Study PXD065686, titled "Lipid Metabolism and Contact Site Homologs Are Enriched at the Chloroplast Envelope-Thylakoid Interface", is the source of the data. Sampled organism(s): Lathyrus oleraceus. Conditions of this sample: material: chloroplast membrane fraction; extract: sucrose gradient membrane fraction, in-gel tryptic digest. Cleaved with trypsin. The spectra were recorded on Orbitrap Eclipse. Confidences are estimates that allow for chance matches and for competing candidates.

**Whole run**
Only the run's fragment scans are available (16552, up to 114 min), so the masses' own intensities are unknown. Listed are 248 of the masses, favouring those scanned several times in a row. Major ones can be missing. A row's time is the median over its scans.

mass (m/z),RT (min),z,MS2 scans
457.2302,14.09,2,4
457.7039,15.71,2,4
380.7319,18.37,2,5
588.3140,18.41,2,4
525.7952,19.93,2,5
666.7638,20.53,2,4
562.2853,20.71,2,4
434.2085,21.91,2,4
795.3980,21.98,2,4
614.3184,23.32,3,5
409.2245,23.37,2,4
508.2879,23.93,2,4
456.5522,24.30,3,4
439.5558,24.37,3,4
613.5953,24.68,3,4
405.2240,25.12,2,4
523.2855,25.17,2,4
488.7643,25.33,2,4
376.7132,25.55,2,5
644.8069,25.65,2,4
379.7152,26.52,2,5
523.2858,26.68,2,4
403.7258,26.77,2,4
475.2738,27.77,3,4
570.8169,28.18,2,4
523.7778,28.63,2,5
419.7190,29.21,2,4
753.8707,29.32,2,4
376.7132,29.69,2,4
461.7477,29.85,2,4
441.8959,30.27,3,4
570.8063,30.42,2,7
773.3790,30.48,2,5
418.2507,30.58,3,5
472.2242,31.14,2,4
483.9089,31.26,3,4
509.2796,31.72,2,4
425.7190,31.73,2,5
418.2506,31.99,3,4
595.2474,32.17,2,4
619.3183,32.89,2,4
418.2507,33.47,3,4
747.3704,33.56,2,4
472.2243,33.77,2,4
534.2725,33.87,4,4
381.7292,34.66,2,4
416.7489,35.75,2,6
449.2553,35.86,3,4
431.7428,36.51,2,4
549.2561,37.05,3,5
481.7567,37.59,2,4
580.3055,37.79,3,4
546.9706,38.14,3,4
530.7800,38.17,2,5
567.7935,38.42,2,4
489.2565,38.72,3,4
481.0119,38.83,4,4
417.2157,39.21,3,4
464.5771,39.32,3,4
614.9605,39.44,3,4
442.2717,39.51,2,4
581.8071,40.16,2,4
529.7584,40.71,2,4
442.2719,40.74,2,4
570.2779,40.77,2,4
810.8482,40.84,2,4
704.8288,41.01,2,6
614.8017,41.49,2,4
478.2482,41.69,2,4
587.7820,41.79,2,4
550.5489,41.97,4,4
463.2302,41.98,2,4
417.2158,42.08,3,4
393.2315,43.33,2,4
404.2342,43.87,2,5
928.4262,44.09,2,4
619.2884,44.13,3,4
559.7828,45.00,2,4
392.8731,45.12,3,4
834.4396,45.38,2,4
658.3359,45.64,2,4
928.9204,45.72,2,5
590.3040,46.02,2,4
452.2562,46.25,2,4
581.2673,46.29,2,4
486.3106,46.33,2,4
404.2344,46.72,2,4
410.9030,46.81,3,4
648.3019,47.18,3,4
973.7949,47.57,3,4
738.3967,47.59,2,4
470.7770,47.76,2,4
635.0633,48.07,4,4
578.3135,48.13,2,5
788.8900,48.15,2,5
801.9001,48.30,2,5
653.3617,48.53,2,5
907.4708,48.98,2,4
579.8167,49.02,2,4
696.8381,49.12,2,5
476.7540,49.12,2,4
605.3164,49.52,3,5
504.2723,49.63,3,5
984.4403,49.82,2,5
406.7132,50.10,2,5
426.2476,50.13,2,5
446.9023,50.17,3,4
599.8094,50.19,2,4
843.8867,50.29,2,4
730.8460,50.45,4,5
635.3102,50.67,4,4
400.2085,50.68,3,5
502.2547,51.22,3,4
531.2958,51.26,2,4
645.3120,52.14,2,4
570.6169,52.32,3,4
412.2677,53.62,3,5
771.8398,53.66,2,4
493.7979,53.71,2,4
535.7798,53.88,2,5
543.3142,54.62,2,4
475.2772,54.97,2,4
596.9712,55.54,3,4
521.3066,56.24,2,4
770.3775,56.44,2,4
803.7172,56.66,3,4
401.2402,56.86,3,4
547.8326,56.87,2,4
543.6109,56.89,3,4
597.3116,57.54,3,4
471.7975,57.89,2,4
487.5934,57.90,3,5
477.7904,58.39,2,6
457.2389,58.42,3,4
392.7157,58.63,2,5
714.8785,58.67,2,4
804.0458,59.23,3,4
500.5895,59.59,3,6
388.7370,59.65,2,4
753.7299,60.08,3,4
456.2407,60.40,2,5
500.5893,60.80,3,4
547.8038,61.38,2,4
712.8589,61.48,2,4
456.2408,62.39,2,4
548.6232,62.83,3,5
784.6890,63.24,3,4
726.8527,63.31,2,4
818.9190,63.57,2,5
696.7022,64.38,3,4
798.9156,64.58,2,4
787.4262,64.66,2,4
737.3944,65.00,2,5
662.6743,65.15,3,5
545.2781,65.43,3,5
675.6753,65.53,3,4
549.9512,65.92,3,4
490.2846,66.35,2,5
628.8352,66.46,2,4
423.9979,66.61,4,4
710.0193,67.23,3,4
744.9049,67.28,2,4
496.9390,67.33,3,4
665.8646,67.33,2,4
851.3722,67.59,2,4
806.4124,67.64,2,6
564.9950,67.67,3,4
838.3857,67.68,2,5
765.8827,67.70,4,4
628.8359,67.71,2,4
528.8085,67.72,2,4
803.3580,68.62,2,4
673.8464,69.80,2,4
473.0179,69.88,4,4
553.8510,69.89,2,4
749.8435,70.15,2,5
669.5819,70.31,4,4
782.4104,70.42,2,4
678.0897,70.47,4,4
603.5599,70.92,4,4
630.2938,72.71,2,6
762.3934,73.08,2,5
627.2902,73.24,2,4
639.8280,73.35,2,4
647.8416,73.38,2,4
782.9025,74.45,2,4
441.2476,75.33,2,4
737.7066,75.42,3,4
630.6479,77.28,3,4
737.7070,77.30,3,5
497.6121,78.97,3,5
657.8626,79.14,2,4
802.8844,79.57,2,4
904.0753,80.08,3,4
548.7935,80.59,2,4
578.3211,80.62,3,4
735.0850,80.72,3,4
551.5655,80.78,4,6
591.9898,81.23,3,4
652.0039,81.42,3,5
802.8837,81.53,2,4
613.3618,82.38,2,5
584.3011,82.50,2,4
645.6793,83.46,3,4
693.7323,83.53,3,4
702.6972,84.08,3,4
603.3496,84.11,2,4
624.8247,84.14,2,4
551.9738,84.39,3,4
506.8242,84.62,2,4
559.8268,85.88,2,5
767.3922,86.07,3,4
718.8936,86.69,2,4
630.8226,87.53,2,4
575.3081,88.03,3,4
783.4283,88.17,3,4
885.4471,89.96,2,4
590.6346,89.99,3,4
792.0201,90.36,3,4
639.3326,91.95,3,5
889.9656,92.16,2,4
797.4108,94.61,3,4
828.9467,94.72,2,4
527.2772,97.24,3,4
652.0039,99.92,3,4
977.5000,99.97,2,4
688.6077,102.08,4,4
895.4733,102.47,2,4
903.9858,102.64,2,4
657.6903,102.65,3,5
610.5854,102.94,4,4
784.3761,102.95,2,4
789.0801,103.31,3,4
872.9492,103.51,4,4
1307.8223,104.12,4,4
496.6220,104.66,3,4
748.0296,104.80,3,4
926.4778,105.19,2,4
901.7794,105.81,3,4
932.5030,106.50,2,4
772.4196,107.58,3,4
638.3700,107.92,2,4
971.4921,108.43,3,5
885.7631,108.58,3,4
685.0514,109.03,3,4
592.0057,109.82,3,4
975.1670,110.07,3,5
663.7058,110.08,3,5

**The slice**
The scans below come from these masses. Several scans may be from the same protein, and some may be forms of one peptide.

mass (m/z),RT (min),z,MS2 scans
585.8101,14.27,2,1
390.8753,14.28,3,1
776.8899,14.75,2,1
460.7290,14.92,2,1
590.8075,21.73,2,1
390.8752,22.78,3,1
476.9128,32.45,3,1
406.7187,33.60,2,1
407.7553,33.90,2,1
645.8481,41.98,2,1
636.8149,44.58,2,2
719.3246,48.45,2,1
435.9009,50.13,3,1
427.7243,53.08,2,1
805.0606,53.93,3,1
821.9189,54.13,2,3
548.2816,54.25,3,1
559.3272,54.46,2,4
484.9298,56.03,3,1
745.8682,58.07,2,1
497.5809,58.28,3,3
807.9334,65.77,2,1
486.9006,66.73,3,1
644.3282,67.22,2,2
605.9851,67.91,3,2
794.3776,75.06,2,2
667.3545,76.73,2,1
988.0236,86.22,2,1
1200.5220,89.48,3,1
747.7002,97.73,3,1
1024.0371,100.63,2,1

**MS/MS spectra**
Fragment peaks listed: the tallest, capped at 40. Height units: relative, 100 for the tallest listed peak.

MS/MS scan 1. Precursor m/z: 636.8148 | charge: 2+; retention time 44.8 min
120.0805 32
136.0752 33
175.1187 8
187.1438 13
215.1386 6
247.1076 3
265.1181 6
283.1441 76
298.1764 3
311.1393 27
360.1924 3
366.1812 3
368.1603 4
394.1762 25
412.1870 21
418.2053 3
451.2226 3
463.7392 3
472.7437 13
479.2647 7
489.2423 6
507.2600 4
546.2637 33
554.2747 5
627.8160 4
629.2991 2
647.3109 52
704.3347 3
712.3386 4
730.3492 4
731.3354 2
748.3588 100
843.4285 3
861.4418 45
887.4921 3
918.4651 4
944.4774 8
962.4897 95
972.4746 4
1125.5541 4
Candidates:
- FYTLTTGANER 99%
From: PsbP C-terminal domain-containing protein (KIW84_035609, A0A9D4Y203)
Marked peaks:
imm. F 120.0805
imm. Y 136.0752
y1 175.1187
internal-TL-CO 187.1438
internal-TL 215.1386
internal-YT-H2O 247.1076
internal-YT 265.1181
a2 283.1441
b2 311.1393
b3-H2O 394.1762
b3 412.1870
y3 418.2053
y9-H2O^2 472.7437
y4 489.2423
b4-H2O 507.2600
y5 546.2637
y10-H2O^2 554.2747
precursor-H2O^2 627.8160
y6-H2O 629.2991
y6 647.3109
y7-H2O 730.3492
y7-NH3 731.3354
y7 748.3588
y8-H2O 843.4285
y8 861.4418
y9-H2O 944.4774
y9 962.4897
y10 1125.5541

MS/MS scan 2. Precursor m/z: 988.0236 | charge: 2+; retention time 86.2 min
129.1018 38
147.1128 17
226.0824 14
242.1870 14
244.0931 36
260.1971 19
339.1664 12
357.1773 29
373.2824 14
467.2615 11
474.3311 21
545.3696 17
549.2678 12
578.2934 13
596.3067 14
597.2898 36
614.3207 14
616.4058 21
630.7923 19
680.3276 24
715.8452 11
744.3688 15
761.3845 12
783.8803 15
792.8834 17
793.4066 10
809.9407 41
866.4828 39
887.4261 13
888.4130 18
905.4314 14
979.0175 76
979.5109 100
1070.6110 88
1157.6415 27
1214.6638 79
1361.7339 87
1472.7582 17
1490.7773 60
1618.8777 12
Candidates:
- QDIKEFGSPEEVAATLIK 99%
From: PsbP C-terminal domain-containing protein (KIW84_035609, A0A9D4Y203)
Marked peaks:
y1-H2O 129.1018
y1 147.1128
b2-H2O 226.0824
y2-H2O 242.1870
b2 244.0931
y2 260.1971
b3-H2O 339.1664
b3 357.1773
y3 373.2824
b4-H2O 467.2615
y4 474.3311
y5 545.3696
b5-H2O 596.3067
b5-NH3 597.2898
b5 614.3207
y6 616.4058
b11^2 630.7923
b12^2 680.3276
b13^2 715.8452
b6 761.3845
b15-H2O^2 792.8834
y15^2 809.9407
y16^2 866.4828
b8-H2O 887.4261
b8-NH3 888.4130
b8 905.4314
precursor-H2O^2 979.0175
precursor-NH3^2 979.5109
y10 1070.6110
y11 1157.6415
y12 1214.6638
y13 1361.7339
y14-H2O 1472.7582
y14 1490.7773
y15 1618.8777

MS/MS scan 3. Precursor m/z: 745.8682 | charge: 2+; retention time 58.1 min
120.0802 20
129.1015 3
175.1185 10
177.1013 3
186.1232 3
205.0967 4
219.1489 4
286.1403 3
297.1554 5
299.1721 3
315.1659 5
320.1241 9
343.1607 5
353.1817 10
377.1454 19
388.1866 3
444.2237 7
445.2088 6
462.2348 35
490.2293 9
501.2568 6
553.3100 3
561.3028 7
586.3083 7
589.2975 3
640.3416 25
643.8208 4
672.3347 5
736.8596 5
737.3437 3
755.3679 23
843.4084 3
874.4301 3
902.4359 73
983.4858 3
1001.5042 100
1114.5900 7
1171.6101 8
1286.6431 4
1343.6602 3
Candidates:
- FGDGIVFDSSYKR 99%
From: peptidylprolyl isomerase (KIW84_071420, A0A9D4ZT47)
Marked peaks:
imm. F 120.0802
y1 175.1185
a2 177.1013
b2 205.0967
internal-DGI 286.1403
b3 320.1241
internal-GDGI 343.1607
b4 377.1454
a5 462.2348
b5 490.2293
y8^2 501.2568
y4 553.3100
a6 561.3028
y10^2 586.3083
b6 589.2975
y5 640.3416
y11^2 643.8208
y12^2 672.3347
precursor-H2O^2 736.8596
y6 755.3679
y7 902.4359
y8-H2O 983.4858
y8 1001.5042
y9 1114.5900
y10 1171.6101
y11 1286.6431
y12 1343.6602

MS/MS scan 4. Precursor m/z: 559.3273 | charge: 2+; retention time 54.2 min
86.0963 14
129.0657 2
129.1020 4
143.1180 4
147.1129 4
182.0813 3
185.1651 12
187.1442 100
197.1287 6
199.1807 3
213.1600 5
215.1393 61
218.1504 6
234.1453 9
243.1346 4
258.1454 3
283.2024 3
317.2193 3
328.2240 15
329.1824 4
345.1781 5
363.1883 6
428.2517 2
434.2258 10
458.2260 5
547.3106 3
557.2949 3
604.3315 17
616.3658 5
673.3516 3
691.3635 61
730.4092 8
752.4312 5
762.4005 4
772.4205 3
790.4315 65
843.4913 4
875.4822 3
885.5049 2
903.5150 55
Candidates:
- TLIVSGLAESK 99%
From: peptidylprolyl isomerase (KIW84_011487, A0A9D5BF26)
Marked peaks:
imm. L/I 86.0963
y1-H2O 129.1020
y1 147.1129
internal-IV-CO 185.1651
a2 187.1442
b2-H2O 197.1287
internal-IV 213.1600
b2 215.1393
y2 234.1453
internal-SGL 258.1454
b3 328.2240
internal-SGLA 329.1824
y3-H2O 345.1781
y3 363.1883
y4 434.2258
y5 547.3106
y6 604.3315
y7-H2O 673.3516
y7 691.3635
y8-H2O 772.4205
y8 790.4315
y9-H2O 885.5049
y9 903.5150

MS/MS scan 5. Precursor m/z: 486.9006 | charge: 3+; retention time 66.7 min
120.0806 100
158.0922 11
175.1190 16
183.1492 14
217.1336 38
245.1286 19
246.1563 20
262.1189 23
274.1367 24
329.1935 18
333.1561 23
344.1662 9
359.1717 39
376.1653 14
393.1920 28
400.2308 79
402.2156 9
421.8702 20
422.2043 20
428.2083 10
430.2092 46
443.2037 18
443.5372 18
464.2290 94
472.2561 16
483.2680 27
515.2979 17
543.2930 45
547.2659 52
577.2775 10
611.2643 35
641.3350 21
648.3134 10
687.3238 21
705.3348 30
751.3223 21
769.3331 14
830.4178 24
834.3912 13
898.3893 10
Candidates:
- LPFNAFGTM(ox)AM(ox)AR 99%
From: peptidylprolyl isomerase (KIW84_011487, A0A9D5BF26)
Marked peaks:
imm. F 120.0806
y1-NH3 158.0922
y1 175.1190
a2 183.1492
internal-PF-CO 217.1336
internal-PF 245.1286
y2 246.1563
internal-FN 262.1189
y3-CH4SO 329.1935
internal-FNA 333.1561
internal-PFN 359.1717
y3-NH3 376.1653
y3 393.1920
y4-CH4SO 400.2308
internal-PFNA 430.2092
y4 464.2290
b4 472.2561
a5 515.2979
b5 543.2930
y5-CH4SO 547.2659
internal-PFNAF 577.2775
y5 611.2643
y6-CH4SO 648.3134
y7-CH4SO 705.3348
y7-H2O 751.3223
y7 769.3331
b8-H2O 830.4178
y8-H2O 898.3893

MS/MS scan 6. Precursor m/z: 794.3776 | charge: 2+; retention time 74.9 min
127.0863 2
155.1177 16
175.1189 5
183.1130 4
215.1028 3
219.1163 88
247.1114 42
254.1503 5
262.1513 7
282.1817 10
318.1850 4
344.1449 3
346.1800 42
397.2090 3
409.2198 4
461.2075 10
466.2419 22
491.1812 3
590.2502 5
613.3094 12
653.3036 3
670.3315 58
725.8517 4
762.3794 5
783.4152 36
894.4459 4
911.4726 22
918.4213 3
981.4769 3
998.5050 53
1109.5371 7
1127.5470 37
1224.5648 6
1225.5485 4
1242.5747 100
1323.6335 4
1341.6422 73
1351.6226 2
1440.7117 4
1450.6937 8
Candidates:
- M(ox)VVDESQLGFGFSR 99%
From: Rieske domain-containing protein (KIW84_025467, A0A9D5BDL3)
Marked peaks:
y1 175.1189
b2-CH4SO 183.1130
internal-VD 215.1028
a2 219.1163
b2 247.1114
y2 262.1513
b3-CH4SO 282.1817
a3 318.1850
internal-VDE 344.1449
b3 346.1800
b4-CH4SO 397.2090
y3 409.2198
b4 461.2075
y4 466.2419
b5 590.2502
y5 613.3094
y6-NH3 653.3036
y6 670.3315
precursor-CH4SO^2 762.3794
y7 783.4152
y8-NH3 894.4459
y8 911.4726
b8 918.4213
y9-NH3 981.4769
y9 998.5050
y10-H2O 1109.5371
y10 1127.5470
y11-H2O 1224.5648
y11-NH3 1225.5485
y11 1242.5747
y12-H2O 1323.6335
y12 1341.6422
y13 1440.7117

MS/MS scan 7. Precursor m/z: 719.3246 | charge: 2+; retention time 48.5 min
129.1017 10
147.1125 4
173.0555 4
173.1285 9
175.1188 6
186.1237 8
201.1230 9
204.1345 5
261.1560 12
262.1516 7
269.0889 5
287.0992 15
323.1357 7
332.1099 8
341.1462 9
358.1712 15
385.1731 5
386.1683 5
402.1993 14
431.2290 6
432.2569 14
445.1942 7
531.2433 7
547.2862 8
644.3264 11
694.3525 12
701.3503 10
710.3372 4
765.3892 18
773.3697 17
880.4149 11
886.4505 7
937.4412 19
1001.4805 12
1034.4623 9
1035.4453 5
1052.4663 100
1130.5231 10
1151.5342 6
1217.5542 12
Candidates: none found

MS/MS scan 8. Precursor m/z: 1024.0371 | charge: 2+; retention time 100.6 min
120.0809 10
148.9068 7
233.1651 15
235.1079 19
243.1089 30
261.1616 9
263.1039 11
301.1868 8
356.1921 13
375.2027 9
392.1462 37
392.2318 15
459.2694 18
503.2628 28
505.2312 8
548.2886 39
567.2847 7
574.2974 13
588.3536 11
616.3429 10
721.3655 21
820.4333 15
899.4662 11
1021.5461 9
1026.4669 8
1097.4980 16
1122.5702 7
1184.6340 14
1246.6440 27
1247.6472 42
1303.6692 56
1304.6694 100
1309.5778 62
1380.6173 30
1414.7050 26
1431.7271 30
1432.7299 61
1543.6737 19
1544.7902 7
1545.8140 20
Candidates:
- FLNQIQGPESIVFDNLGR 99%
From: Cohesin loading factor Ssl3 (KIW84_075504, A0A9D4VWW2)
Marked peaks:
imm. F 120.0809
a2 233.1651
b2 261.1616
internal-LNQ 356.1921
b3 375.2027
y4 459.2694
b4 503.2628
y5 574.2974
a5 588.3536
b5 616.3429
y6 721.3655
y7 820.4333
y11 1246.6440
y12 1303.6692
y13-NH3 1414.7050
y13 1431.7271

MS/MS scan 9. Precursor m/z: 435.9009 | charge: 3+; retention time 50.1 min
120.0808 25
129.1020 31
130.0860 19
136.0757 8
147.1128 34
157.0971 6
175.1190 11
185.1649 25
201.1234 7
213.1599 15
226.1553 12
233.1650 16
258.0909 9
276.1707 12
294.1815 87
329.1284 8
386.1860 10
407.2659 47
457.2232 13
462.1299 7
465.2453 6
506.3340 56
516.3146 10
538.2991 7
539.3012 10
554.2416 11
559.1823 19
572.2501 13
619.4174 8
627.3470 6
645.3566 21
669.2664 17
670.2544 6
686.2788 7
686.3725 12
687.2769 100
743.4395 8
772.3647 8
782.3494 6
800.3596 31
Candidates:
- KPC(cam)AN(deam)DIVIFK 99%
From: signal peptidase I (KIW84_070406, A0A9D4ZUE7)
Marked peaks:
imm. F 120.0808
y1-H2O 129.1020
y1-NH3 130.0860
y1 147.1128
internal-IV-CO 185.1649
internal-IV 213.1599
b2 226.1553
internal-PC(cam) 258.0909
y2-H2O 276.1707
y2 294.1815
internal-PC(cam)A 329.1284
b3 386.1860
y3 407.2659
b4 457.2232
internal-C(cam)AN(deam)D 462.1299
y4 506.3340
b5-H2O 554.2416
internal-PC(cam)AN(deam)D 559.1823
b5 572.2501
y5 619.4174
b6-H2O 669.2664
b6-NH3 670.2544
b6 687.2769
a7 772.3647
b7-H2O 782.3494
b7 800.3596

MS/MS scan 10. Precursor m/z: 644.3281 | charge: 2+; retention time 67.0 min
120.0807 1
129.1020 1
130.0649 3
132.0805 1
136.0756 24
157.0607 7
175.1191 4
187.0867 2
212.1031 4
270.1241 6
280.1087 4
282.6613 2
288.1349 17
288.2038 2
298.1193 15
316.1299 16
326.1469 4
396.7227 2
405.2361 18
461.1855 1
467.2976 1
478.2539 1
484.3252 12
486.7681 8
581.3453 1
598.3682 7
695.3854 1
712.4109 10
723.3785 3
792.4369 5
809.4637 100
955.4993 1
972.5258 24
Candidates:
- EWYPNNPVLR 99%
From: Rieske domain-containing protein (KIW84_025467, A0A9D5BDL3)
Marked peaks:
imm. Y 136.0756
y1 175.1191
internal-PN 212.1031
a2 288.1349
y2 288.2038
b2-H2O 298.1193
b2 316.1299
internal-PNN 326.1469
y7-NH3^2 396.7227
y7^2 405.2361
b3-H2O 461.1855
y4-NH3 467.2976
y8-NH3^2 478.2539
y4 484.3252
y8^2 486.7681
y5-NH3 581.3453
y5 598.3682
y6-NH3 695.3854
y6 712.4109
y7-NH3 792.4369
y7 809.4637
y8-NH3 955.4993
y8 972.5258

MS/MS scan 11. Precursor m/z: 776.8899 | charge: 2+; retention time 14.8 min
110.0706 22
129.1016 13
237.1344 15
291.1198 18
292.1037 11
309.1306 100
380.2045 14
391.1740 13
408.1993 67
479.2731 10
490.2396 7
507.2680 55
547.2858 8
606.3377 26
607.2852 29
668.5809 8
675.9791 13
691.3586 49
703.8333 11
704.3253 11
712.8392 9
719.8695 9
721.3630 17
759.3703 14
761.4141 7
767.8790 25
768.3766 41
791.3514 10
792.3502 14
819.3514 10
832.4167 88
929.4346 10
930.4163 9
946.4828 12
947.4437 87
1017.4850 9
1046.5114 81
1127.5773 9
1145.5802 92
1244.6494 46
Candidates:
- NGHVVVN(deam)GVERDEK 99%
From: signal peptidase I (KIW84_070406, A0A9D4ZUE7)
Marked peaks:
imm. H 110.0706
y1-H2O 129.1016
internal-HV 237.1344
b3-H2O 291.1198
b3-NH3 292.1037
b3 309.1306
a4 380.2045
b4-NH3 391.1740
b4 408.1993
a5 479.2731
b5-NH3 490.2396
b5 507.2680
y4 547.2858
b6 606.3377
y12^2 691.3586
b13^2 703.8333
y13^2 719.8695
b7 721.3630
precursor-H2O^2 767.8790
precursor-NH3^2 768.3766
y7 832.4167
y8-H2O 929.4346
y8-NH3 930.4163
y8 947.4437
y9 1046.5114
y10-H2O 1127.5773
y10 1145.5802
y11 1244.6494

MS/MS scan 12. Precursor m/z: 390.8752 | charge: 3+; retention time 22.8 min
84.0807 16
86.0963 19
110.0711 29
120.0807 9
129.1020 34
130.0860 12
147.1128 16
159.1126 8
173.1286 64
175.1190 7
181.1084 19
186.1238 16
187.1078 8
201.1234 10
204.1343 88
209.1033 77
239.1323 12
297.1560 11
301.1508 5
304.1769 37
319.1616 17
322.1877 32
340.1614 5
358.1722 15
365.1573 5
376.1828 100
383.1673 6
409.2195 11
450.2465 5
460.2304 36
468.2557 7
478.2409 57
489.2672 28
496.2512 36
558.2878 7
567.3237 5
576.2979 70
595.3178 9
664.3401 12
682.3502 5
Candidates:
- HALSSVSIGN(deam)GK 99%
From: PsbP C-terminal domain-containing protein (KIW84_035609, A0A9D4Y203)
Marked peaks:
imm. K-NH3 84.0807
imm. L/I 86.0963
imm. H 110.0711
y1-H2O 129.1020
y1-NH3 130.0860
y1 147.1128
internal-LS-CO 173.1286
a2 181.1084
y2-H2O 186.1238
y2-NH3 187.1078
internal-LS 201.1234
y2 204.1343
b2 209.1033
y3-H2O 301.1508
b3-H2O 304.1769
y3 319.1616
b3 322.1877
y4-H2O 358.1722
y4 376.1828
b4 409.2195
a5 468.2557
b5-H2O 478.2409
y5 489.2672
b5 496.2512
y6-H2O 558.2878
a6 567.3237
y6 576.2979
b6 595.3178
b7-H2O 664.3401
b7 682.3502

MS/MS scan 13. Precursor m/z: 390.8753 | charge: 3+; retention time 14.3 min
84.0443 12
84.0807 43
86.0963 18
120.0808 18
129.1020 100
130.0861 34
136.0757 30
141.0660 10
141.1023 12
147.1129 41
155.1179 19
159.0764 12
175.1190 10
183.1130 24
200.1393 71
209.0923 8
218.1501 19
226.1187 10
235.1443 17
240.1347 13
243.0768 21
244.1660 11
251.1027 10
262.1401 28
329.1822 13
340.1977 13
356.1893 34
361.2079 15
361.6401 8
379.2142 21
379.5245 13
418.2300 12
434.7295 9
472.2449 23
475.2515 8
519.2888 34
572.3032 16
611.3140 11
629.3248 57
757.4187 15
Candidates:
- NLGEKGPNVDK 99%
From: Transmembrane protein (KIW84_076746, A0A9D4VZ21)
Marked peaks:
imm. E-H2O 84.0443
imm. K-NH3 84.0807
imm. L/I 86.0963
y1-H2O 129.1020
y1-NH3 130.0861
y1 147.1129
a2 200.1393
y2 262.1401
y3 361.2079
y7^2 379.2142
y8-H2O^2 434.7295
y9^2 472.2449
y4 475.2515
y5 572.3032
y6-H2O 611.3140
y6 629.3248
y7 757.4187

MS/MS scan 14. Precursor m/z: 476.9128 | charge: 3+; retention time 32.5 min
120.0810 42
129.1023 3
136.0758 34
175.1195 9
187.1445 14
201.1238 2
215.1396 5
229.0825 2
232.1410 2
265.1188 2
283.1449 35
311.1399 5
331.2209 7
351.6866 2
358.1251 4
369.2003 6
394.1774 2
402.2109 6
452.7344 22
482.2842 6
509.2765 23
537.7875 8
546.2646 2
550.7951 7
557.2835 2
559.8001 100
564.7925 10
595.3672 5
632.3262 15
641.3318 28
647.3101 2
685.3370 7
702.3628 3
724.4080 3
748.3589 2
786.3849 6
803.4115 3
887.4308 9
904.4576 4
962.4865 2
Compared with scan 1, this peptide measures about 156.10 Da heavier. Shared peaks include that scan's b2 and y1. Shifted by that mass: that scan's y5 to 702.3628 (y6 here), y6 to 803.4115 (y7 here), y7 to 904.4576 (y8 here).
Candidates:
- FYTLTTGANERR 99%
From: PsbP C-terminal domain-containing protein (KIW84_035609, A0A9D4Y203)
Marked peaks:
imm. F 120.0810
imm. Y 136.0758
y1 175.1195
internal-TL-CO 187.1445
internal-TL 215.1396
internal-YT 265.1188
a2 283.1449
b2 311.1399
y2 331.2209
y6^2 351.6866
b3-H2O 394.1774
y7^2 402.2109
y8^2 452.7344
y9^2 509.2765
y10-H2O^2 550.7951
y4-NH3 557.2835
y10^2 559.8001
y11-H2O^2 632.3262
y11^2 641.3318
y6-NH3 685.3370
y6 702.3628
y7-NH3 786.3849
y7 803.4115
y8-NH3 887.4308
y8 904.4576

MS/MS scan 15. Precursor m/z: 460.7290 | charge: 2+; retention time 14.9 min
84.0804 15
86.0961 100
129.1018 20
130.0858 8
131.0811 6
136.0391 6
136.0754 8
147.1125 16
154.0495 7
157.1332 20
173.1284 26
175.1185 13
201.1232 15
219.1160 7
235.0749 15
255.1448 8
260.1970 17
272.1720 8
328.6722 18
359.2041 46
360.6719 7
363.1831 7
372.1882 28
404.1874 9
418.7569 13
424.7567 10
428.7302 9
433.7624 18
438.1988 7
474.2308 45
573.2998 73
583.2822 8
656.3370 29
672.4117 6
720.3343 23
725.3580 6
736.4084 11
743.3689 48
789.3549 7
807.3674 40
Candidates:
- ISM(ox)VDSPR 99%
From: Uncharacterized protein (KIW84_043268, A0A9D5AUG2)
Marked peaks:
imm. L/I 86.0961
a2 173.1284
y1 175.1185
b2 201.1232
internal-SM(ox) 235.0749
y2-NH3 255.1448
y2 272.1720
y6-CH4SO^2 328.6722
y3 359.2041
y6^2 360.6719
y7-CH4SO^2 372.1882
y7^2 404.1874
precursor-CH4SO^2 428.7302
y4 474.2308
y5 573.2998
y6-CH4SO 656.3370
y6 720.3343
y7-CH4SO 743.3689
y7-H2O 789.3549
y7 807.3674

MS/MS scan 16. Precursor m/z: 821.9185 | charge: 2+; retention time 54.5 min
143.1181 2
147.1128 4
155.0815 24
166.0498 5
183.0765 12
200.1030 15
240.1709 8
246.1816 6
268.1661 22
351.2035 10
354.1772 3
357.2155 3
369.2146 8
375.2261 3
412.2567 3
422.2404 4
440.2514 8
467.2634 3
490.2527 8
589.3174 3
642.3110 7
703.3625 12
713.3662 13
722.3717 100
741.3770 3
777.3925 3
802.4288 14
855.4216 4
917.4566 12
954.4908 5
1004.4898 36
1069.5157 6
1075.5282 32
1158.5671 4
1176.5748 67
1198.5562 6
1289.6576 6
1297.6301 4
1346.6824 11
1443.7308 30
Candidates:
- AQPGITASDVNVDEVK 99%
From: Rieske domain-containing protein (KIW84_025467, A0A9D5BDL3)
Marked peaks:
y1 147.1128
internal-PG 155.0815
b2-NH3 183.0765
b2 200.1030
y2 246.1816
internal-PGI 268.1661
b4 354.1772
y3-H2O 357.2155
internal-PGIT 369.2146
y3 375.2261
internal-PGITA 440.2514
b5 467.2634
y4 490.2527
y5 589.3174
y6 703.3625
y14-H2O^2 713.3662
y14^2 722.3717
y15-H2O^2 777.3925
y7 802.4288
y8 917.4566
y9 1004.4898
y10 1075.5282
y11-H2O 1158.5671
y11 1176.5748
y12 1289.6576
y13 1346.6824
y14 1443.7308

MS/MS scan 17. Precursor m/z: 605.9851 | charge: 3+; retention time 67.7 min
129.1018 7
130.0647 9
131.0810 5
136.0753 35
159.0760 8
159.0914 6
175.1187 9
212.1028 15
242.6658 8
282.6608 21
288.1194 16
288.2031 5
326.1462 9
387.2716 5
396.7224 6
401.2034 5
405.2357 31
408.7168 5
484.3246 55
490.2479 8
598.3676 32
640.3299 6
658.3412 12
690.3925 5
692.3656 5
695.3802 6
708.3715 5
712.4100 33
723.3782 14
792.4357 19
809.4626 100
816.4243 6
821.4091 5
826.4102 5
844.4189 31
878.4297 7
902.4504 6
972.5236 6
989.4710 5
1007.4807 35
Compared with scan 10, this peptide measures about 528.29 Da heavier. Recurring here: scan 10's y1, y2, y4, y5, y6, y7, y7^2 and y8. Moved by the same mass: that scan's b2 to 844.4189 (b7 here).
Candidates:
- TGEIKEWYPNNPVLR 99%
From: Rieske domain-containing protein (KIW84_025467, A0A9D5BDL3)
Marked peaks:
a2 131.0810
imm. Y 136.0753
b2 159.0760
imm. W 159.0914
y1 175.1187
internal-PN 212.1028
y4^2 242.6658
b3 288.1194
y2 288.2031
internal-PNN 326.1462
y3 387.2716
y7-NH3^2 396.7224
b4 401.2034
y7^2 405.2357
y4 484.3246
y5 598.3676
b6-H2O 640.3299
b6 658.3412
y6-NH3 695.3802
y11^2 708.3715
y6 712.4100
y7-NH3 792.4357
y7 809.4626
a7 816.4243
b7-H2O 826.4102
b7 844.4189
y8 972.5236
b8-H2O 989.4710
b8 1007.4807

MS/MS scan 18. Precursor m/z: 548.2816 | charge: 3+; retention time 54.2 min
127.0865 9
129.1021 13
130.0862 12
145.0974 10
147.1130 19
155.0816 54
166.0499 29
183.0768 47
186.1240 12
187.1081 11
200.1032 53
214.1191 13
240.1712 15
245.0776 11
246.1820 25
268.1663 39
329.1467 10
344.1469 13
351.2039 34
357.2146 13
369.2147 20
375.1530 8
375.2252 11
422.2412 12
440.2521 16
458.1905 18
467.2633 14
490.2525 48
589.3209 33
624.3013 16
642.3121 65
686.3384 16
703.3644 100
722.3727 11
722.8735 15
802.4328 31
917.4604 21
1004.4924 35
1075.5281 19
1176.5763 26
The same neutral mass as scan 16, at another charge and at about the same time. Shared peaks include that scan's y5, y6, y7, y8, y9, y10, y11 and y14^2.
Candidates:
- AQPGITASDVNVDEVK 99%
From: Rieske domain-containing protein (KIW84_025467, A0A9D5BDL3)
Marked peaks:
internal-PG-CO 127.0865
y1-H2O 129.1021
y1-NH3 130.0862
y1 147.1130
internal-PG 155.0816
b2-NH3 183.0768
internal-VN-CO 186.1240
b2 200.1032
internal-VN 214.1191
internal-DE 245.0776
y2 246.1820
internal-PGI 268.1663
internal-DVN 329.1467
internal-VDE 344.1469
y3-H2O 357.2146
internal-PGIT 369.2147
internal-TASD 375.1530
y3 375.2252
internal-PGITA 440.2521
internal-NVDE 458.1905
b5 467.2633
y4 490.2525
y5 589.3209
y6-NH3 686.3384
y6 703.3644
y14^2 722.3727
y14^2 iso1 722.8735
y7 802.4328
y8 917.4604
y9 1004.4924
y10 1075.5281
y11 1176.5763

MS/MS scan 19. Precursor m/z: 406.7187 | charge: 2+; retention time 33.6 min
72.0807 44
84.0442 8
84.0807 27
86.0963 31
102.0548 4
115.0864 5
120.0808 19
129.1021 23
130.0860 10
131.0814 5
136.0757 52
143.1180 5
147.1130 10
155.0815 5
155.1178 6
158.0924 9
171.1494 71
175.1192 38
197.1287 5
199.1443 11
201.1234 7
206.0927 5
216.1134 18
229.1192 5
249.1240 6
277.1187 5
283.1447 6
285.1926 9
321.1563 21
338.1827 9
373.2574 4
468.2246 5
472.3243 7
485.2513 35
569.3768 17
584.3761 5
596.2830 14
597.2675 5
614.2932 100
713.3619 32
Candidates: unknown

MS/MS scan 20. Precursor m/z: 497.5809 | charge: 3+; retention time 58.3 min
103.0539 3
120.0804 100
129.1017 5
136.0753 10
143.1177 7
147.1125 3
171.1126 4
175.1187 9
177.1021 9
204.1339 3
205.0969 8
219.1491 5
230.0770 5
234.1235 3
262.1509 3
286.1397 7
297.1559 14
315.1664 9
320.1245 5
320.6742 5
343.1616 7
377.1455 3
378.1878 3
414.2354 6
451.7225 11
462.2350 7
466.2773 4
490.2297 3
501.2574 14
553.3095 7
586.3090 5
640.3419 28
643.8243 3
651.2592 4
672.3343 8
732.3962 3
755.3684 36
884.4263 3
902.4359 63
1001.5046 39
The same neutral mass as scan 3, in a different charge state and at about the same time. Shared peaks include that scan's y5, y6, y7, y8, y8^2, y10^2, y11^2 and y12^2.
Candidates:
- FGDGIVFDSSYKR 99%
From: peptidylprolyl isomerase (KIW84_071420, A0A9D4ZT47)
Marked peaks:
imm. F 120.0804
imm. Y 136.0753
internal-GI-CO 143.1177
internal-GI 171.1126
y1 175.1187
a2 177.1021
b2 205.0969
internal-GDG 230.0770
internal-DGI 286.1397
b3 320.1245
y5^2 320.6742
internal-GDGI 343.1616
b4 377.1455
y6^2 378.1878
y7^2 451.7225
a5 462.2350
y3 466.2773
b5 490.2297
y8^2 501.2574
y4 553.3095
y10^2 586.3090
y5 640.3419
y11^2 643.8243
y12^2 672.3343
y6 755.3684
y7-H2O 884.4263
y7 902.4359
y8 1001.5046

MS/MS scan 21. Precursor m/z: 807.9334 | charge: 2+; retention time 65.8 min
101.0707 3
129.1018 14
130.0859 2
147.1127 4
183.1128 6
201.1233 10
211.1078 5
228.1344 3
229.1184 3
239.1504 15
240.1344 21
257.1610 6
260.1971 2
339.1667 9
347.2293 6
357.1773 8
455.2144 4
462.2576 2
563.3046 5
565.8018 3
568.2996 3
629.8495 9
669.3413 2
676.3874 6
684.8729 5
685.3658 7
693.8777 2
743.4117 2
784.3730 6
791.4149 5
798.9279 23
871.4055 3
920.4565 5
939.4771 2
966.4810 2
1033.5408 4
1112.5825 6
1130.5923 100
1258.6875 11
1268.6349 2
Candidates:
- EVQKPLEDITDSLK 99%
From: peptidylprolyl isomerase (KIW84_011487, A0A9D5BF26)
Marked peaks:
imm. Q 101.0707
y1-H2O 129.1018
y1-NH3 130.0859
y1 147.1127
a2 201.1233
b2-H2O 211.1078
internal-VQ 228.1344
b2 229.1184
internal-QK 257.1610
y2 260.1971
b3-H2O 339.1667
y3 347.2293
b3 357.1773
internal-PLED 455.2144
y4 462.2576
y5 563.3046
y10^2 565.8018
b10-H2O^2 568.2996
y11^2 629.8495
internal-PLEDIT 669.3413
y6 676.3874
y12-H2O^2 684.8729
y12-NH3^2 685.3658
y12^2 693.8777
y13^2 743.4117
y7 791.4149
precursor-H2O^2 798.9279
y8 920.4565
b8 939.4771
y9 1033.5408
y10-H2O 1112.5825
y10 1130.5923
y11 1258.6875
b11 1268.6349

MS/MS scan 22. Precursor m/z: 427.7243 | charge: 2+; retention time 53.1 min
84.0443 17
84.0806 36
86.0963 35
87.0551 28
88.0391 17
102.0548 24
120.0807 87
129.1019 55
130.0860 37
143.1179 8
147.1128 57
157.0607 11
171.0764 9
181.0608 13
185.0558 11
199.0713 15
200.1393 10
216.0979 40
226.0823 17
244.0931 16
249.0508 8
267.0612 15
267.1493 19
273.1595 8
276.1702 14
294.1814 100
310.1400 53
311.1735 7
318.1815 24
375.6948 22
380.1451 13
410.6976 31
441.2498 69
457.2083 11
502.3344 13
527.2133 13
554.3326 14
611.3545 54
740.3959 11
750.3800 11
Candidates:
- NEGLFFK 99%
From: Transmembrane protein (KIW84_076746, A0A9D4VZ21)
Marked peaks:
imm. E-H2O 84.0443
imm. K-NH3 84.0806
imm. L/I 86.0963
a1 87.0551
imm. E 102.0548
imm. F 120.0807
y1-H2O 129.1019
y1-NH3 130.0860
y1 147.1128
a2 216.0979
b2-H2O 226.0823
b2 244.0931
y2-H2O 276.1702
y2 294.1814
internal-GLF 318.1815
y3 441.2498
y4 554.3326
y5 611.3545
y6 740.3959

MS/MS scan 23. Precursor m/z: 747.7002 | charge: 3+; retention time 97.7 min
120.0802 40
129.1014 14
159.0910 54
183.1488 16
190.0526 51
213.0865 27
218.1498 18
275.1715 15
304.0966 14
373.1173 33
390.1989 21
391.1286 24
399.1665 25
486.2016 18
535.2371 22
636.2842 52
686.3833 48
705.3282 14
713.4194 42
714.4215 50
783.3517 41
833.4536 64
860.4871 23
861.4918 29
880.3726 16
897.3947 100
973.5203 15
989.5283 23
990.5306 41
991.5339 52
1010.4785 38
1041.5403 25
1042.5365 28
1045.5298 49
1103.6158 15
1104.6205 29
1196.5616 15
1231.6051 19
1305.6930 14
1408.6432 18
Candidates:
- KNVSSGLFPDWLNFTSDDAK 90%
From: signal peptidase I (KIW84_070406, A0A9D4ZUE7)
Marked peaks:
imm. F 120.0802
y1-H2O 129.1014
imm. W 159.0910
internal-PD 213.0865
y2 218.1498
internal-PDW 399.1665
y5 535.2371
y6 636.2842
b7 686.3833
y7 783.3517
b8 833.4536
y8-NH3 880.3726
y8 897.3947
y9 1010.4785
b10 1045.5298
y10 1196.5616
b11 1231.6051
y12 1408.6432

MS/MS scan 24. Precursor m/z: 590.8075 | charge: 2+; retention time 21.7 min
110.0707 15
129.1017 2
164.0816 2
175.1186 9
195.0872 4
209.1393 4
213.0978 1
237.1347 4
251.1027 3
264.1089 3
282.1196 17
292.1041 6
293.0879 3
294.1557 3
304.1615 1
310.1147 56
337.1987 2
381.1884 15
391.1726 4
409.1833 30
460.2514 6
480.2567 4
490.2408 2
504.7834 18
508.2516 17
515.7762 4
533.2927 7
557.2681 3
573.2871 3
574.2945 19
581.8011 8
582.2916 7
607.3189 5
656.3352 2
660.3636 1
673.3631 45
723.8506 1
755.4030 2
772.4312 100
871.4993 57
Candidates:
- N(deam)GHVVVNGVER 99%
From: signal peptidase I (KIW84_070406, A0A9D4ZUE7)
Marked peaks:
imm. H 110.0707
y1 175.1186
internal-GH 195.0872
internal-HV-CO 209.1393
internal-HV 237.1347
a3 282.1196
b3-H2O 292.1041
b3-NH3 293.0879
internal-GHV 294.1557
y2 304.1615
b3 310.1147
a4 381.1884
b4-H2O 391.1726
b4 409.1833
y4 460.2514
a5 480.2567
b5-H2O 490.2408
y9^2 504.7834
b5 508.2516
y10^2 533.2927
y5-NH3 557.2681
y5 574.2945
precursor-H2O^2 581.8011
precursor-NH3^2 582.2916
b6 607.3189
y6-NH3 656.3352
y6 673.3631
y7-NH3 755.4030
y7 772.4312
y8 871.4993

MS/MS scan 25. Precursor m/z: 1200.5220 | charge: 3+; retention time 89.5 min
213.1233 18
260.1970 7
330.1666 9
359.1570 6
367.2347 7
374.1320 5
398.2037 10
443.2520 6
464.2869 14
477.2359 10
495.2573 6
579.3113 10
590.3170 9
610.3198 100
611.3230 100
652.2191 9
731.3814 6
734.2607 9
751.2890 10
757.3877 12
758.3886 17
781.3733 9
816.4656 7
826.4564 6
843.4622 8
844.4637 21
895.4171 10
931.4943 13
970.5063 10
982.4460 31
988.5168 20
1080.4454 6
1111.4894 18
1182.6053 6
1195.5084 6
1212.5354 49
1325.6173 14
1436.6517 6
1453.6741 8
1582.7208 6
Candidates:
- NSGDYDVSELTDNYSQQTEQITESNSDDGFLK 90%
From: CGL160/ATPI domain-containing protein (KIW84_074385, A0A9D4VS79)
Marked peaks:
y2 260.1970
internal-SEL 330.1666
internal-QTE 359.1570
b4 374.1320
y4 464.2869
y5 579.3113
b6 652.2191
b7-NH3 734.2607
b7 751.2890
y7 781.3733
y8 895.4171
y9 982.4460
b10 1080.4454
y10 1111.4894
y11-NH3 1195.5084
y11 1212.5354
y12 1325.6173
y13-NH3 1436.6517
y13 1453.6741
y14 1582.7208

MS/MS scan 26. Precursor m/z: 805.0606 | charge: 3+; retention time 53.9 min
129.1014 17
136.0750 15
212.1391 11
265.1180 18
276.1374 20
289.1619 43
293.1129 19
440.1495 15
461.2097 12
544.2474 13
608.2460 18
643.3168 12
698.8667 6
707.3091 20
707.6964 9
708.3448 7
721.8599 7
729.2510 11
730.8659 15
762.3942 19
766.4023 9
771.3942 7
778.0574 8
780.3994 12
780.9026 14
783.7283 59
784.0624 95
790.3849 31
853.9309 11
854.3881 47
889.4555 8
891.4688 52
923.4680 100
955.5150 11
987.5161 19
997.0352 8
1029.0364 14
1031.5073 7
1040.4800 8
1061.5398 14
Candidates:
- YEM(ox)KPIRVPENSVFVM(ox)GDNR 99%
From: signal peptidase I (KIW84_070406, A0A9D4ZUE7)
Marked peaks:
imm. Y 136.0750
a2 265.1180
internal-M(ox)K 276.1374
y2 289.1619
b2 293.1129
b3 440.1495
y4 461.2097
y5-CH4SO 544.2474
y5 608.2460
y6-CH4SO 643.3168
y6 707.3091
y18^3 707.6964
b12-H2O^2 721.8599
b12^2 730.8659
b13-H2O^2 771.3942
b13^2 780.3994
b13^2 iso1 780.9026
precursor-CH4SO^3 783.7283
precursor-CH4SO^3 iso1 784.0624
y7-CH4SO 790.3849
b14^2 853.9309
y7 854.3881
y8-CH4SO 889.4555
y16-CH4SO^2 891.4688
y16^2 923.4680
y17-CH4SO^2 955.5150
y17^2 987.5161
y9 1040.4800

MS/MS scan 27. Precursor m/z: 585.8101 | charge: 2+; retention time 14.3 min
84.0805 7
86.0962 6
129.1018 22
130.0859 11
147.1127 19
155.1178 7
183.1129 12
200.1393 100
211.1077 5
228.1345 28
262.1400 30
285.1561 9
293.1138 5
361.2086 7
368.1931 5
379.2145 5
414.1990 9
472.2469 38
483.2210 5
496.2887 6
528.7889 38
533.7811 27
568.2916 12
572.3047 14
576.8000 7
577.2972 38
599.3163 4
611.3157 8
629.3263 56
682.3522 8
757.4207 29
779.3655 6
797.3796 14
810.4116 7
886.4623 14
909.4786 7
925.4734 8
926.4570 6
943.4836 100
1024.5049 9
Same neutral mass as scan 13, in a different charge state and at about the same time. Shared peaks include scan 13's y1, y2, y3, y5, y6, y7, y7^2 and y9^2.
Candidates:
- NLGEKGPNVDK 99%
From: Transmembrane protein (KIW84_076746, A0A9D4VZ21)
Marked peaks:
imm. K-NH3 84.0805
imm. L/I 86.0962
y1-H2O 129.1018
y1-NH3 130.0859
y1 147.1127
a2 200.1393
b2-NH3 211.1077
b2 228.1345
y2 262.1400
b3 285.1561
y3 361.2086
internal-GPNV 368.1931
y7^2 379.2145
b4 414.1990
y9^2 472.2469
y10^2 528.7889
y5 572.3047
precursor-H2O^2 576.8000
precursor-NH3^2 577.2972
b6 599.3163
y6-H2O 611.3157
y6 629.3263
y7 757.4207
b8 810.4116
y8 886.4623
b9 909.4786
y9-H2O 925.4734
y9-NH3 926.4570
y9 943.4836
b10 1024.5049

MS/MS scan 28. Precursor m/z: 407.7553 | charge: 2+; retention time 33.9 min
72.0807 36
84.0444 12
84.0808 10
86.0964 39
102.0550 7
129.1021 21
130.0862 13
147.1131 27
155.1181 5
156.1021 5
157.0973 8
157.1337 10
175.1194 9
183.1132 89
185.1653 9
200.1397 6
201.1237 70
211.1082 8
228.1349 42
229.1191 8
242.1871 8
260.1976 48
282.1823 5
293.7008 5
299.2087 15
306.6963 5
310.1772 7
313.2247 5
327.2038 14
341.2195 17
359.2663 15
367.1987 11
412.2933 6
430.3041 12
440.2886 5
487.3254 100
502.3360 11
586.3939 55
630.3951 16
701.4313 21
Candidates:
- EVVGAVLK 99%
From: Uncharacterized protein (KIW84_043268, A0A9D5AUG2)
Marked peaks:
imm. V 72.0807
imm. E-H2O 84.0444
imm. K-NH3 84.0808
imm. L/I 86.0964
a1 102.0550
y1-H2O 129.1021
y1-NH3 130.0862
y1 147.1131
internal-VG 157.0973
a2 201.1237
b2-H2O 211.1082
internal-VGA 228.1349
b2 229.1191
y2-H2O 242.1871
y2 260.1976
y6^2 293.7008
b3-H2O 310.1772
internal-VVGA 327.2038
internal-GAVL 341.2195
y3 359.2663
b4-H2O 367.1987
y4-H2O 412.2933
y4 430.3041
y5 487.3254
y6 586.3939

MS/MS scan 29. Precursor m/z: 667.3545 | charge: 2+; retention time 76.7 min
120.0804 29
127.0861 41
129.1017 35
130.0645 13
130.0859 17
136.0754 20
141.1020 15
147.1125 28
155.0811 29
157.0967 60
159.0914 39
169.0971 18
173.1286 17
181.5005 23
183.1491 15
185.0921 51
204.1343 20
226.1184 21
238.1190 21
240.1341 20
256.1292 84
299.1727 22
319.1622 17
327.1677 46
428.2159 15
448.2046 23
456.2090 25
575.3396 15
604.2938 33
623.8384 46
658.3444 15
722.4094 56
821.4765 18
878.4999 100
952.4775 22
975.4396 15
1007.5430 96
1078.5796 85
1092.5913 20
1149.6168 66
Candidates:
- SPAAEGVFTDLVK 99%
From: acid phosphatase (KIW84_074475, A0A9D4VSH6)
Marked peaks:
imm. F 120.0804
y1-H2O 129.1017
y1-NH3 130.0859
internal-PA-CO 141.1020
y1 147.1125
a2 157.0967
internal-PA 169.0971
b2 185.0921
b3-H2O 238.1190
internal-PAA 240.1341
b3 256.1292
a4 299.1727
b4 327.1677
a5 428.2159
b5 456.2090
y5 575.3396
y12^2 623.8384
precursor-H2O^2 658.3444
y6 722.4094
y7 821.4765
y8 878.4999
b10 975.4396
y9 1007.5430
y10 1078.5796
y11 1149.6168

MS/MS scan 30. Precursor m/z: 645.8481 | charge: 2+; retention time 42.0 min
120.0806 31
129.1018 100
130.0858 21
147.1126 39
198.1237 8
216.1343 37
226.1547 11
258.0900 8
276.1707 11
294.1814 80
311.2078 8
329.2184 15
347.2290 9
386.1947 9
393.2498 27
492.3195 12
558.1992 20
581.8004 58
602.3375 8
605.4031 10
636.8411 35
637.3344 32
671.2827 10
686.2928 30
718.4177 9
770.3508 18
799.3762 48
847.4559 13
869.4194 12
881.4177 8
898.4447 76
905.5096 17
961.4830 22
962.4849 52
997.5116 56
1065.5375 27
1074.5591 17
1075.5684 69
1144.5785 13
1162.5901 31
Candidates:
- KPC(cam)ANDIVVFK 99%
From: a variant or close relative of signal peptidase I (KIW84_070406, A0A9D4ZUE7)
Marked peaks:
imm. F 120.0806
y1-H2O 129.1018
y1-NH3 130.0858
y1 147.1126
b2 226.1547
internal-PC(cam) 258.0900
y2-H2O 276.1707
y2 294.1814
y3 393.2498
y4 492.3195
internal-PC(cam)AND 558.1992
y10^2 581.8004
y5 605.4031
precursor-H2O^2 636.8411
precursor-NH3^2 637.3344
internal-PC(cam)ANDI 671.2827
b6 686.2928
b7 799.3762
b8-NH3 881.4177
b8 898.4447
y8 905.5096
b9 997.5116
y9 1065.5375
b10 1144.5785
y10 1162.5901

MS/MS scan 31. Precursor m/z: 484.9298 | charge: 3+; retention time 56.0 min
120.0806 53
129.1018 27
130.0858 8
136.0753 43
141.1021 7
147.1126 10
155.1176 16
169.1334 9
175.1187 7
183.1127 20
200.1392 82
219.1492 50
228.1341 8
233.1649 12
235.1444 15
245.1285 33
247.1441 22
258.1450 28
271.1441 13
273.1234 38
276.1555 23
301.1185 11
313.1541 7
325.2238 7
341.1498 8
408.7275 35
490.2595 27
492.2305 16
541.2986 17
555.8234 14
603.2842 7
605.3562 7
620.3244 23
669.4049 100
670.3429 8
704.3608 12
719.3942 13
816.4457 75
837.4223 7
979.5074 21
Candidates:
- NLFVYPVKTDEK 99%
From: Rieske domain-containing protein (KIW84_025467, A0A9D5BDL3)
Marked peaks:
imm. F 120.0806
y1-H2O 129.1018
y1-NH3 130.0858
imm. Y 136.0753
y1 147.1126
a2 200.1392
internal-FV-CO 219.1492
b2 228.1341
internal-FV 247.1441
y2-H2O 258.1450
y2 276.1555
internal-PVK 325.2238
y7^2 408.7275
y8^2 490.2595
y4 492.2305
internal-PVKTD 541.2986
y5 620.3244
internal-PVKTDE 670.3429
y6 719.3942
y7 816.4457
y8 979.5074

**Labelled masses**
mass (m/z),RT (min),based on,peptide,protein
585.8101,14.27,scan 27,NLGEKGPNVDK,Transmembrane protein (A0A9D4VZ21)
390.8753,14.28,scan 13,NLGEKGPNVDK,Transmembrane protein (A0A9D4VZ21)
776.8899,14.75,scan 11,NGHVVVN(deam)GVERDEK,signal peptidase I (A0A9D4ZUE7)
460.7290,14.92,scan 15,ISM(ox)VDSPR,Uncharacterized protein (A0A9D5AUG2)
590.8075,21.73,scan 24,N(deam)GHVVVNGVER,signal peptidase I (A0A9D4ZUE7)
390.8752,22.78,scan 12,HALSSVSIGN(deam)GK,PsbP C-terminal domain-containing protein (A0A9D4Y203)
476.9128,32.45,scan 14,FYTLTTGANERR,PsbP C-terminal domain-containing protein (A0A9D4Y203)
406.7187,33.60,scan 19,unlabelled,-
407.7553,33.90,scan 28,EVVGAVLK,Uncharacterized protein (A0A9D5AUG2)
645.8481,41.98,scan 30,KPC(cam)ANDIVVFK,a variant or close relative of signal peptidase I (A0A9D4ZUE7)
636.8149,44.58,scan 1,FYTLTTGANER,PsbP C-terminal domain-containing protein (A0A9D4Y203)
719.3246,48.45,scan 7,unlabelled,-
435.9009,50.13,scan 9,KPC(cam)AN(deam)DIVIFK,signal peptidase I (A0A9D4ZUE7)
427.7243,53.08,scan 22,NEGLFFK,Transmembrane protein (A0A9D4VZ21)
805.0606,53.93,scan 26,YEM(ox)KPIRVPENSVFVM(ox)GDNR,signal peptidase I (A0A9D4ZUE7)
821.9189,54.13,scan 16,AQPGITASDVNVDEVK,Rieske domain-containing protein (A0A9D5BDL3)
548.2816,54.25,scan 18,AQPGITASDVNVDEVK,Rieske domain-containing protein (A0A9D5BDL3)
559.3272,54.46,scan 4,TLIVSGLAESK,peptidylprolyl isomerase (A0A9D5BF26)
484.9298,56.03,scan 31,NLFVYPVKTDEK,Rieske domain-containing protein (A0A9D5BDL3)
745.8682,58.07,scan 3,FGDGIVFDSSYKR,peptidylprolyl isomerase (A0A9D4ZT47)
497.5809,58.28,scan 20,FGDGIVFDSSYKR,peptidylprolyl isomerase (A0A9D4ZT47)
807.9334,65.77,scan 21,EVQKPLEDITDSLK,peptidylprolyl isomerase (A0A9D5BF26)
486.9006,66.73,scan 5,LPFNAFGTM(ox)AM(ox)AR,peptidylprolyl isomerase (A0A9D5BF26)
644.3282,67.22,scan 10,EWYPNNPVLR,Rieske domain-containing protein (A0A9D5BDL3)
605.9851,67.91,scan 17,TGEIKEWYPNNPVLR,Rieske domain-containing protein (A0A9D5BDL3)
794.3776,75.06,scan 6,M(ox)VVDESQLGFGFSR,Rieske domain-containing protein (A0A9D5BDL3)
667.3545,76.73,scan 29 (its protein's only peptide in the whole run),SPAAEGVFTDLVK,acid phosphatase (A0A9D4VSH6) (rests on one peptide)
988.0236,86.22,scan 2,QDIKEFGSPEEVAATLIK,PsbP C-terminal domain-containing protein (A0A9D4Y203)
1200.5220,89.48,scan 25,NSGDYDVSELTDNYSQQTEQITESNSDDGFLK,CGL160/ATPI domain-containing protein (A0A9D4VS79)
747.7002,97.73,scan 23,KNVSSGLFPDWLNFTSDDAK,signal peptidase I (A0A9D4ZUE7)
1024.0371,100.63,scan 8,FLNQIQGPESIVFDNLGR,Cohesin loading factor Ssl3 (A0A9D4VWW2)

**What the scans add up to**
- Scans 1, 2, 12 and 14: 4 peptides of PsbP C-terminal domain-containing protein (KIW84_035609, A0A9D4Y203). These scans cover residues 139-156 and 196-219 of its 239 residues.
- Scans 4, 5 and 21: 3 peptides of peptidylprolyl isomerase (KIW84_011487, A0A9D5BF26). These scans cover residues 136-149, 175-185 and 365-377 of its 453 residues.
- Scans 6, 10, 16, 17, 18 and 31: 5 peptides of Rieske domain-containing protein (KIW84_025467, A0A9D5BDL3). These scans cover residues 146-160, 168-179 and 203-232 of its 278 residues.
- Scans 9, 11, 23, 24, 26 and 30: 6 peptides of signal peptidase I (KIW84_070406, A0A9D4ZUE7) or of its close relatives.
- Scans 13, 22 and 27: 2 peptides of Transmembrane protein (KIW84_076746, A0A9D4VZ21). These scans cover residues 167-184 of its 268 residues.
- Scans 15 and 28: 2 peptides of Uncharacterized protein (KIW84_043268, A0A9D5AUG2). These scans cover residues 318-333 of its 551 residues.